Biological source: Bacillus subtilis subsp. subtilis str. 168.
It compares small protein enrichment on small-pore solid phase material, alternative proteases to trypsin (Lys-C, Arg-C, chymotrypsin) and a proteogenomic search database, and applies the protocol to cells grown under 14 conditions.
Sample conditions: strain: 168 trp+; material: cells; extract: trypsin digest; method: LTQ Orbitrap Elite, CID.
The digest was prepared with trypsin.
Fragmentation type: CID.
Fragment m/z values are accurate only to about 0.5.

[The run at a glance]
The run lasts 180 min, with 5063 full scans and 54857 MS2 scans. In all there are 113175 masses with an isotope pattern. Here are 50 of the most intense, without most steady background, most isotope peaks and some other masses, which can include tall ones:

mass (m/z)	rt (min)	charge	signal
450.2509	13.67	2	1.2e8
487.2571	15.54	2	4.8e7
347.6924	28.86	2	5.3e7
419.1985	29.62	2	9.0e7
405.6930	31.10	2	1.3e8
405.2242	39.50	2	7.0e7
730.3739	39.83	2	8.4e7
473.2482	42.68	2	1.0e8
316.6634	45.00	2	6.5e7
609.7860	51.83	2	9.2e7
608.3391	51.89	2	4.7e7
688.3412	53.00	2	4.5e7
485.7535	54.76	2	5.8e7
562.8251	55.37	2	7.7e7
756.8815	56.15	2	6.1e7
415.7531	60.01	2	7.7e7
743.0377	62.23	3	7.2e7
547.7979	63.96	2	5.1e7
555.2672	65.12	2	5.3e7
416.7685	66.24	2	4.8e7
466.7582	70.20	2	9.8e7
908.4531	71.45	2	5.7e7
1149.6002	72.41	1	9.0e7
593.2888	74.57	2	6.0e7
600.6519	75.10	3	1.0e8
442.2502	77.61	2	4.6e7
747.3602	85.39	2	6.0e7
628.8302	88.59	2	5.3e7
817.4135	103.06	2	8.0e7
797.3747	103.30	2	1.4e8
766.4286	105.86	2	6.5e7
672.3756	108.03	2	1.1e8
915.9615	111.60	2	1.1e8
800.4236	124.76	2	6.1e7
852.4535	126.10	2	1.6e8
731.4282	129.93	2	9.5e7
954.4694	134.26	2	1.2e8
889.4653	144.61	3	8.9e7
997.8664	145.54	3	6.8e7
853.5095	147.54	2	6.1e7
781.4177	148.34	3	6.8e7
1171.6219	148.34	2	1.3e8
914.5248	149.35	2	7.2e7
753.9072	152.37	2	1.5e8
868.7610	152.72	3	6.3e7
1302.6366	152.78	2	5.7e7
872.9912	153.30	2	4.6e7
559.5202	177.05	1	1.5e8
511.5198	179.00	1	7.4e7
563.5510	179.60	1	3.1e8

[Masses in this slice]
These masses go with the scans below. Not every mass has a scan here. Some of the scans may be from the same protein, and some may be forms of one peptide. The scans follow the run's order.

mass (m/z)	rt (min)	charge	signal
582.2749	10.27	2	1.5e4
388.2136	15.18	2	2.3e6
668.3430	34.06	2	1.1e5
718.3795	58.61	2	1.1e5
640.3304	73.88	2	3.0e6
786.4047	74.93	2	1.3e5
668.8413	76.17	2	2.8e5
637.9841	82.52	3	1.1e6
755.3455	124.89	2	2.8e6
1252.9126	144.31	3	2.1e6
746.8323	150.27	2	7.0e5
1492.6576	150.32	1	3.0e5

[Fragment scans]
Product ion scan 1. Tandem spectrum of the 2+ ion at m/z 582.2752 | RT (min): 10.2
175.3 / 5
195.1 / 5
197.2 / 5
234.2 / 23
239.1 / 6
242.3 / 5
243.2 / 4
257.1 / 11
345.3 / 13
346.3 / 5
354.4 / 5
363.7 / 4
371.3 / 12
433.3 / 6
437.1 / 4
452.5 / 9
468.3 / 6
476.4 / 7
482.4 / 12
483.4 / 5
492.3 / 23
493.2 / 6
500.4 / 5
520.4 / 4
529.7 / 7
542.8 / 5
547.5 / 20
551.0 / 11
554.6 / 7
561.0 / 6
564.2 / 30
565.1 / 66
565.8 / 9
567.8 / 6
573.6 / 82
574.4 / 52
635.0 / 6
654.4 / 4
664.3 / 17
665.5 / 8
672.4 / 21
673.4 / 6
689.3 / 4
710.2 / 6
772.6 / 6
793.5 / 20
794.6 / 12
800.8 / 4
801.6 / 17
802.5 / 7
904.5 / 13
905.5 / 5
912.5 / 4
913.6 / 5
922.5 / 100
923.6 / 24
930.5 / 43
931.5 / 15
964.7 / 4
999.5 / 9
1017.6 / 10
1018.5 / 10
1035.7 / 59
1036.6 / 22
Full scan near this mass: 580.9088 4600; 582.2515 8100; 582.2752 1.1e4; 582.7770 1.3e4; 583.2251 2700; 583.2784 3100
Peak assignments: {"234.2": "y2", "492.3": "y4", "664.3": "y6", "793.5": "y7", "922.5": "y8", "1035.7": "y9", "242.3": "b2", "371.3": "b3", "500.4": "b4", "672.4": "b6", "801.6": "b7", "930.5": "b8", "1017.6": "b9", "345.3": "y3-H2O", "904.5": "y8-H2O", "1018.5": "y9-NH3", "354.4": "b3-NH3", "482.4": "b4-H2O", "654.4": "b6-H2O", "912.5": "b8-H2O", "913.6": "b8-NH3", "999.5": "b9-H2O", "573.6": "prec-H2O 2+", "493.2": "y4 M+1", "665.5": "y6 M+1", "673.4": "b6 M+1", "794.6": "y7 M+1", "802.5": "b7 M+1", "923.6": "y8 M+1", "931.5": "b8 M+1", "1036.6": "y9 M+1"}
Likeliest peptide: KIEEGDEESK
Estimated probability: 0.99
Other candidates: nothing close
Protein: RNA polymerase sigma factor SigA (sigA, P06224)

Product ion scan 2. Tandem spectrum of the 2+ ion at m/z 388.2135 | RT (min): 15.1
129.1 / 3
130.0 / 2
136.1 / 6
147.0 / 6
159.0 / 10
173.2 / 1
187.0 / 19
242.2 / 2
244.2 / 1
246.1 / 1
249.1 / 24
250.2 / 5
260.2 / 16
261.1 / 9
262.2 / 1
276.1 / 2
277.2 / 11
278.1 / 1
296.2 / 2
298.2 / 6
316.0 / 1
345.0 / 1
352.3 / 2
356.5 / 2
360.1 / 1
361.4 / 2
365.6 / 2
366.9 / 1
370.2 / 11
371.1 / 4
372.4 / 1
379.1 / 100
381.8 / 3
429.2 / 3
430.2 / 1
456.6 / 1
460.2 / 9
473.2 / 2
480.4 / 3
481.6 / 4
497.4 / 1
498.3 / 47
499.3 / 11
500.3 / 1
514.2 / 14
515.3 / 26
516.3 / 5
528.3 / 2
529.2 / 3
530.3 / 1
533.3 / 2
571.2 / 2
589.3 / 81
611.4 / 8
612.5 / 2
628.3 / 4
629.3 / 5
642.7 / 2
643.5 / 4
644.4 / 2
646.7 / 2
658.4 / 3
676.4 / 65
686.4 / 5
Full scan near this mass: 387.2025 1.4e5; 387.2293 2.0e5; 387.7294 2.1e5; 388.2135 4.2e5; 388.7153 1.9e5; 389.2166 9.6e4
Peak assignments: {"147.0": "y1", "276.1": "y2", "460.2": "y4", "589.3": "y5", "676.4": "y6", "187.0": "b2", "629.3": "b6", "129.1": "y1-H2O", "298.2": "b3-H2O", "611.4": "b6-H2O", "159.0": "a2", "379.1": "prec-H2O 2+", "612.5": "b6-H2O M+1"}
Likeliest peptide: VSEALEK
Estimated probability: 0.65
Other candidates: nothing close
Protein: NH(3)-dependent NAD(+) synthetase (nadE, P08164), if the peptide is right

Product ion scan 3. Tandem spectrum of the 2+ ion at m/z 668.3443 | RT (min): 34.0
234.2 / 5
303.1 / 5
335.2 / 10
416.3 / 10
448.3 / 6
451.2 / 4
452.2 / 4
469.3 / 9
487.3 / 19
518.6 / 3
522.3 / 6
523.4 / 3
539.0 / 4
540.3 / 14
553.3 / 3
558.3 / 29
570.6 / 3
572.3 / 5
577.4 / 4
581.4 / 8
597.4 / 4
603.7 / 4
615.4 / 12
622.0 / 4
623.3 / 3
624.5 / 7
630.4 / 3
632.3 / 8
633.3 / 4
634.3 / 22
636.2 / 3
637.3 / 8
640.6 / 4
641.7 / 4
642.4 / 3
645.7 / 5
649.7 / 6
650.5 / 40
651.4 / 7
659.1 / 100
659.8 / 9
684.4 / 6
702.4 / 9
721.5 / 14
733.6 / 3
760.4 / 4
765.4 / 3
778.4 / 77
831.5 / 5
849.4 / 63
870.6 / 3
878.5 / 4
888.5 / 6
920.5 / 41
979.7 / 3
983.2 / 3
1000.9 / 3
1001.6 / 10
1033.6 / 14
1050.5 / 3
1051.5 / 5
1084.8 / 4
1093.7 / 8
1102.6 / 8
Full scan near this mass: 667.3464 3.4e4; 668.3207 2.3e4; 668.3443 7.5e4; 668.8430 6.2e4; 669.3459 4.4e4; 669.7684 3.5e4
Peak assignments: {"234.2": "y2", "335.2": "y3", "448.3": "y4", "577.4": "y5", "634.3": "y6", "721.5": "y7", "778.4": "y8", "849.4": "y9", "920.5": "y10", "1033.6": "y11", "581.4": "y12 2+", "303.1": "b3", "416.3": "b4", "487.3": "b5", "558.3": "b6", "615.4": "b7", "702.4": "b8", "888.5": "b10", "1001.6": "b11", "1102.6": "b12", "760.4": "y8-H2O", "831.5": "y9-H2O", "469.3": "b5-H2O", "540.3": "b6-H2O", "597.4": "b7-H2O", "684.4": "b8-H2O", "659.1": "prec-H2O 2+"}
Likeliest peptide: SSQLAAGSGELTSK
Estimated probability: 0.99
Other candidates: nothing close
Protein: Uncharacterized protein YhgE (yhgE, P32399)

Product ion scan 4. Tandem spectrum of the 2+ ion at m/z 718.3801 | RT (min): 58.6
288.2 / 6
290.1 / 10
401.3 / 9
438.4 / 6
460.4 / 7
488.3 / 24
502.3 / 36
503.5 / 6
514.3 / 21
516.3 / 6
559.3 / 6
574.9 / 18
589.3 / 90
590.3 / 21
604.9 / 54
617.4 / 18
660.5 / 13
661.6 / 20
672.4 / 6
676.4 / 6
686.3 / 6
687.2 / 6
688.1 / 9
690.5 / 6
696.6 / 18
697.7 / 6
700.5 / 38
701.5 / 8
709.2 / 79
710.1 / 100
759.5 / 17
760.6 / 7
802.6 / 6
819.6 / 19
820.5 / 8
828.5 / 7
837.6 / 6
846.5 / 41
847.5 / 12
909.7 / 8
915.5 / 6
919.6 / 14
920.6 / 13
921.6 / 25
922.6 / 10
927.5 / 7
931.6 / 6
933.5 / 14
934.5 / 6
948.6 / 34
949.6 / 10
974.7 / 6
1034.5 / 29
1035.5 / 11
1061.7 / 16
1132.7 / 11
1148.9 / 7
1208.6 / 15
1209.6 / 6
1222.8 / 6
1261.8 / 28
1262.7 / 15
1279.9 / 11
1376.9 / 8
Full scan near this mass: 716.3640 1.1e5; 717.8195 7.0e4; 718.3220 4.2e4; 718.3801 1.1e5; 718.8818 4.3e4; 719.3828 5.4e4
Peak assignments: {"488.3": "y4", "617.4": "y5", "909.7": "y7", "1222.8": "y10", "1279.9": "y11", "690.5": "b6", "819.6": "b7", "948.6": "b8", "1061.7": "b9", "1132.7": "b10", "1261.8": "b11", "672.4": "b6-H2O", "802.6": "b7-NH3", "931.6": "b8-NH3", "709.2": "prec-H2O 2+", "820.5": "b7 M+1", "949.6": "b8 M+1", "1262.7": "b11 M+1"}
Likeliest peptide: RGVLTYEEIAER
Estimated probability: 0.98
Other candidates: nothing close
Protein: RNA polymerase sigma factor SigA (sigA, P06224)

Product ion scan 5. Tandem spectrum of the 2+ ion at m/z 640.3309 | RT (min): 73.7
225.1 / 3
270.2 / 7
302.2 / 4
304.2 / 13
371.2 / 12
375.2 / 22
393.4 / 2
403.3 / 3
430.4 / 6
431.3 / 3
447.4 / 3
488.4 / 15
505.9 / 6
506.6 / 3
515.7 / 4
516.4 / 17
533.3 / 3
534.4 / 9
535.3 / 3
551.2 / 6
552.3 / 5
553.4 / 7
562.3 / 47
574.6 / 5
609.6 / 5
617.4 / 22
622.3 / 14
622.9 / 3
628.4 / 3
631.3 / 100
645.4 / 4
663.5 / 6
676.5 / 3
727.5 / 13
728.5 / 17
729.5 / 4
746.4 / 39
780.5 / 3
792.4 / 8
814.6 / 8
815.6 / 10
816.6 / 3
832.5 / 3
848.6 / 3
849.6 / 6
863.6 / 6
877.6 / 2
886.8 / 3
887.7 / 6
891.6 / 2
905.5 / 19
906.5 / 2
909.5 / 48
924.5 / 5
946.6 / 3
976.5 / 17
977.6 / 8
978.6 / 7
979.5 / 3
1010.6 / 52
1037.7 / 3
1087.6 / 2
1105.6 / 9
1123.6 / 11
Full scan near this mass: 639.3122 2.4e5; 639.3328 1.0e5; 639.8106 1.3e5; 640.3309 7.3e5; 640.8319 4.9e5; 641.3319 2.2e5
Against scan 4, this peptide measures about 156.10 Da lighter. The peaks in common include scan 4's y4, y5 and y7. Moved by the same mass: that scan's b6 to 534.4 (b5 here), b7 to 663.5 (b6 here), b8 to 792.4 (b7 here), b9 to 905.5 (b8 here), b10 to 976.5 (b9 here).
Peak assignments: {"304.2": "y2", "375.2": "y3", "488.4": "y4", "617.4": "y5", "746.4": "y6", "909.5": "y7", "1010.6": "y8", "505.9": "y8 2+", "1123.6": "y9", "562.3": "y9 2+", "270.2": "b3", "371.2": "b4", "534.4": "b5", "663.5": "b6", "792.4": "b7", "905.5": "b8", "976.5": "b9", "1105.6": "b10", "728.5": "y6-H2O", "891.6": "y7-H2O", "516.4": "b5-H2O", "645.4": "b6-H2O", "1087.6": "b10-H2O", "877.6": "a8", "631.3": "prec-H2O 2+", "535.3": "b5 M+1", "729.5": "y6-H2O M+1", "906.5": "b8 M+1", "977.6": "b9 M+1"}
Likeliest peptide: GVLTYEEIAER
Estimated probability: 0.99
Other candidates: nothing close
Protein: RNA polymerase sigma factor SigA (sigA, P06224)

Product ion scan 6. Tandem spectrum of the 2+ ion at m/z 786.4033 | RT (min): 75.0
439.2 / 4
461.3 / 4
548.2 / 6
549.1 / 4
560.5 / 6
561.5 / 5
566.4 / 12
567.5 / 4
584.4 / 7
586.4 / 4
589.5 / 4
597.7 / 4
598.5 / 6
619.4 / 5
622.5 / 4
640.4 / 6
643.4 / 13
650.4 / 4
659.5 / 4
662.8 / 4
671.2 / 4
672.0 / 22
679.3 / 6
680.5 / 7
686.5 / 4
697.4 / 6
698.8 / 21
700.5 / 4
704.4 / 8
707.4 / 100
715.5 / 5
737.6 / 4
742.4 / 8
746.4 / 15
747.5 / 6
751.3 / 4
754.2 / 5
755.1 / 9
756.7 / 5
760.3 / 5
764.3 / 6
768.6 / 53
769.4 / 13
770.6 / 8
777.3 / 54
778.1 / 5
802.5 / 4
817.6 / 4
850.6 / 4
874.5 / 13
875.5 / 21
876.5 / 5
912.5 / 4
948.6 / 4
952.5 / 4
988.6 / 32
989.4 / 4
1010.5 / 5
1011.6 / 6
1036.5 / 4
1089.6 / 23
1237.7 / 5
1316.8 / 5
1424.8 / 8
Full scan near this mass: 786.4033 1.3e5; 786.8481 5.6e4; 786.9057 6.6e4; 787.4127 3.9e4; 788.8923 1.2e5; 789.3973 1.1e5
Peak assignments: {"461.3": "y4", "589.5": "y5", "704.4": "y6", "817.6": "y7", "874.5": "y8", "988.6": "y9", "1089.6": "y10", "1316.8": "y12", "707.4": "y13 2+", "584.4": "b6", "566.4": "b6-H2O", "680.5": "b7-H2O", "850.6": "b9-H2O", "777.3": "prec-H2O 2+", "989.4": "y9 M+1"}
Likeliest peptide: GTPNLTNGLDQLNSK
Estimated probability: 0.99
Other candidates: nothing close
Protein: Uncharacterized protein YhgE (yhgE, P32399)

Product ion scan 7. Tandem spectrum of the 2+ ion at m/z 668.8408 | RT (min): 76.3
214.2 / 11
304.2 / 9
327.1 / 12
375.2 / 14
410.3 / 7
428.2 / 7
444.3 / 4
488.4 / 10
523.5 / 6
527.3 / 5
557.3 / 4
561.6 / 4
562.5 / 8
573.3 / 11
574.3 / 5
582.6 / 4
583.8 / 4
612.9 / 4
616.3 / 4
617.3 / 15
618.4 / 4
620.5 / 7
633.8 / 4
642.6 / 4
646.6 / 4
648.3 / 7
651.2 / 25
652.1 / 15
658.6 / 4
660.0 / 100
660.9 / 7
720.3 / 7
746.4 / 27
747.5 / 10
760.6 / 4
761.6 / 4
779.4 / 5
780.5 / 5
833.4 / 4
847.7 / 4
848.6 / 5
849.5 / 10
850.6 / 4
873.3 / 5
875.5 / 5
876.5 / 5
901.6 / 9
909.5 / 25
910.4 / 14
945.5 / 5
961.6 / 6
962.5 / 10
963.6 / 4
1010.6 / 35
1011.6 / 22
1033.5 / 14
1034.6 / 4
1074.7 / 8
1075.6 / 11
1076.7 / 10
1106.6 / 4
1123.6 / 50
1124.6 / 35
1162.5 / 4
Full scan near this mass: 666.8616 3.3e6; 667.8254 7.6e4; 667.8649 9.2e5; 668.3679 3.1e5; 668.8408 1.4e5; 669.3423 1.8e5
Relative to scan 5, the neutral mass is about 57.02 Da heavier. The peaks in common include that scan's y3, y4, y5, y6, y7, y8, y9 and y9 2+. Moved by the same mass: scan 5's b3 to 327.1, b4 to 428.2, b6 to 720.3, b7 to 849.5, b8 to 962.5.
Peak assignments: {"304.2": "y2", "375.2": "y3", "488.4": "y4", "617.3": "y5", "746.4": "y6", "909.5": "y7", "1010.6": "y8", "1123.6": "y9", "562.5": "y9 2+", "214.2": "b2", "327.1": "b3", "428.2": "b4", "720.3": "b6", "849.5": "b7", "962.5": "b8", "1033.5": "b9", "1162.5": "b10", "1106.6": "y9-NH3", "410.3": "b4-H2O", "573.3": "b5-H2O", "660.0": "prec-H2O 2+", "574.3": "b5-H2O M+1", "618.4": "y5 M+1", "747.5": "y6 M+1", "850.6": "b7 M+1", "910.4": "y7 M+1", "963.6": "b8 M+1", "1011.6": "y8 M+1", "1034.6": "b9 M+1", "1124.6": "y9 M+1"}
Likeliest peptide: (cam)-GVLTYEEIAER
Estimated probability: 0.70
Other candidates: nothing close
Protein: RNA polymerase sigma factor SigA (sigA, P06224), if the peptide is right

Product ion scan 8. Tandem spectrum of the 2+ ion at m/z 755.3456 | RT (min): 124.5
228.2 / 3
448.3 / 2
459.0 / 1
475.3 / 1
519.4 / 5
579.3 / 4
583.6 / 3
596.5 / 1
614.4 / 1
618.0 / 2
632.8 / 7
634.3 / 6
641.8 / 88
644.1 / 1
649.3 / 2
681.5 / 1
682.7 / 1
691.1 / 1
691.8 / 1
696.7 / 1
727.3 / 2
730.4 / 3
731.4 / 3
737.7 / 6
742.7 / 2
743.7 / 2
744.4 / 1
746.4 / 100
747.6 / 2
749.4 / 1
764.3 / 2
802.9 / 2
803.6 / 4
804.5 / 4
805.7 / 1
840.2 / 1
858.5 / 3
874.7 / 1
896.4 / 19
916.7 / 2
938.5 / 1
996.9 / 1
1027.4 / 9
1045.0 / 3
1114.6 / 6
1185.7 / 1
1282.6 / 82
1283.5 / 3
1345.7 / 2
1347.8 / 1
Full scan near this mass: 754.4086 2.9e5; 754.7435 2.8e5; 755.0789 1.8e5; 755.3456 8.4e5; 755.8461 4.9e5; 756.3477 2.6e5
Peak assignments: {"519.4": "y3", "634.3": "y4", "896.4": "y6", "1027.4": "y7", "1114.6": "y8", "1282.6": "y10", "641.8": "y10 2+", "228.2": "b2", "614.4": "b6", "731.4": "y5-H2O", "632.8": "y10-H2O 2+", "858.5": "b8-H2O", "746.4": "prec-H2O 2+", "1283.5": "y10 M+1"}
Likeliest peptide: QVPASMFDDWWK
Estimated probability: 0.99
Other candidates: nothing close
Protein: NH(3)-dependent NAD(+) synthetase (nadE, P08164)

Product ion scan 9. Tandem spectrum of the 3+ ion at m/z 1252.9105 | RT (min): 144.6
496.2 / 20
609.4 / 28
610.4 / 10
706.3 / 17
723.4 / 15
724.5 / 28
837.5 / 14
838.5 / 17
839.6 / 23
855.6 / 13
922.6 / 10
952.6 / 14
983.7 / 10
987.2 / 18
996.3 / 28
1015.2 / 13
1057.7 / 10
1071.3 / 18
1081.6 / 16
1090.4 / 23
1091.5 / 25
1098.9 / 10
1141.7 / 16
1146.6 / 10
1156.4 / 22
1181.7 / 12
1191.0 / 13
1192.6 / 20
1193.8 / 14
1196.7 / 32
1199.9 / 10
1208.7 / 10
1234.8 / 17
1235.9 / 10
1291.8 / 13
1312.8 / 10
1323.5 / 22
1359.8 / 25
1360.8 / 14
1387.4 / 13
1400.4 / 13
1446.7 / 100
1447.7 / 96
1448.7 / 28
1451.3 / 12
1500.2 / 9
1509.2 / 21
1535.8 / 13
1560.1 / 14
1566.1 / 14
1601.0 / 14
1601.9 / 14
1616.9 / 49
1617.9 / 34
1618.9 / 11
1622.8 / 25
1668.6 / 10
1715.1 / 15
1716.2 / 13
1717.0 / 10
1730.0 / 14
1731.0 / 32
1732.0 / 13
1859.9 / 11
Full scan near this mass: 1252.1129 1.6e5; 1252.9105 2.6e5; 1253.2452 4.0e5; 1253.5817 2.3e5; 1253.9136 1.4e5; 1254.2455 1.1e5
Peak assignments: {"609.4": "y5", "724.5": "y6", "839.6": "y7", "952.6": "y8", "1081.6": "y9", "1196.7": "y10", "1359.8": "y11", "1446.7": "y12", "1616.9": "y14", "1730.0": "y15", "1323.5": "y23 2+", "1387.4": "y24 2+", "1509.2": "y26 2+", "855.6": "b8", "1071.3": "b19 2+", "1156.4": "b21 2+", "1199.9": "b22 2+", "837.5": "b8-H2O", "1535.8": "b14-H2O", "1181.7": "a11", "1566.1": "y27 2+ or b28-H2O 2+", "610.4": "y5 M+1", "1360.8": "y11 M+1", "1447.7": "y12 M+1", "1617.9": "y14 M+1"}
Likeliest peptide: EPTADLLDEKPQ(deam)QSDETELGISYDEIDDYLEGK
Estimated probability: 0.35
Other candidates: EPTADLLDEKPQQ(deam)SDETELGISYDEIDDYLEGK (confidence 0.35); EPTADLLDEKPQQSDETELGISYDEIDDYLEGK isolated at M+1 (confidence 0.10)
Protein: NH(3)-dependent NAD(+) synthetase (nadE, P08164), if the peptide is right

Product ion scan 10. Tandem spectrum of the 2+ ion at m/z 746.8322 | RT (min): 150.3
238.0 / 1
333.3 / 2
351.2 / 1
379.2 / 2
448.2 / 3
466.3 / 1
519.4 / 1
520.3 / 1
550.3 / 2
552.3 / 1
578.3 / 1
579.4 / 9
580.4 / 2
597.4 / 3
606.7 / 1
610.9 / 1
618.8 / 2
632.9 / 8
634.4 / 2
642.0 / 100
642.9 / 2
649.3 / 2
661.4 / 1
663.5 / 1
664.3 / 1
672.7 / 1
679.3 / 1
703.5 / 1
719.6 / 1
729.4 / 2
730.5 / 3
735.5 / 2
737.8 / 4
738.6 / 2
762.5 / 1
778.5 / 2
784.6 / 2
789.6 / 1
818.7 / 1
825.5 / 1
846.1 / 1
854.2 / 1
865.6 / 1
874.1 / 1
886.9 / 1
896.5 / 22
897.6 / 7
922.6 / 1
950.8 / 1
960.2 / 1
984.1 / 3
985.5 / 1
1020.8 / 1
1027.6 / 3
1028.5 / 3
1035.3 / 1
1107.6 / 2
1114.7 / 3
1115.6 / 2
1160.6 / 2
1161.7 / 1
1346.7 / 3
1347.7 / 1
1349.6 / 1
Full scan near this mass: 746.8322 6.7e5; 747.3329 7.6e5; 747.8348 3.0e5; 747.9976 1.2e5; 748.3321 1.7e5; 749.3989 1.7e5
Against scan 8, this peptide measures about 17.03 Da lighter. Recurring here: scan 8's y4, y6, y7, y8 and y10 2+. Shifted by that mass: that scan's b6 to 597.4.
Peak assignments: {"634.4": "y4", "896.5": "y6", "1027.6": "y7", "1114.7": "y8", "642.0": "y10 2+", "597.4": "b6", "1346.7": "b11", "632.9": "y10-H2O 2+", "448.2": "b5-H2O", "579.4": "b6-H2O", "737.8": "prec-H2O 2+", "897.6": "y6 M+1", "1115.6": "y8 M+1", "1347.7": "b11 M+1"}
Likeliest peptide: (pyro)-QVPASMFDDWWK
Estimated probability: 0.99
Other candidates: nothing close
Protein: NH(3)-dependent NAD(+) synthetase (nadE, P08164)

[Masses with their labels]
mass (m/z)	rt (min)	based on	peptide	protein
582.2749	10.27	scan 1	KIEEGDEESK	sigA
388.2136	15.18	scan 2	VSEALEK (uncertain)	nadE, if the peptide is right
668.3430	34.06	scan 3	SSQLAAGSGELTSK	yhgE
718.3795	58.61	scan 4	RGVLTYEEIAER	sigA
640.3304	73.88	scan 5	GVLTYEEIAER	sigA
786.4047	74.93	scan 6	GTPNLTNGLDQLNSK	yhgE
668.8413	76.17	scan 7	(cam)-GVLTYEEIAER (uncertain)	sigA, if the peptide is right
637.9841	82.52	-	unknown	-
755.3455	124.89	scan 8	QVPASMFDDWWK	nadE
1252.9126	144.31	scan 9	EPTADLLDEKPQ(deam)QSDETELGISYDEIDDYLEGK (only a guess)	nadE, if the peptide is right
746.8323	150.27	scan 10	(pyro)-QVPASMFDDWWK	nadE
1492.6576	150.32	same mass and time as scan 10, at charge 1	(pyro)-QVPASMFDDWWK	nadE

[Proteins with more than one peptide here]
- Scans 1, 4 and 5: 3 peptides of RNA polymerase sigma factor SigA (sigA, P06224). These scans cover residues 27-38 and 126-135 of its 371 residues. Scan 7 may belong here too.
- Scans 3 and 6: 2 peptides of Uncharacterized protein YhgE (yhgE, P32399). These scans cover residues 257-270 and 284-298 of its 775 residues.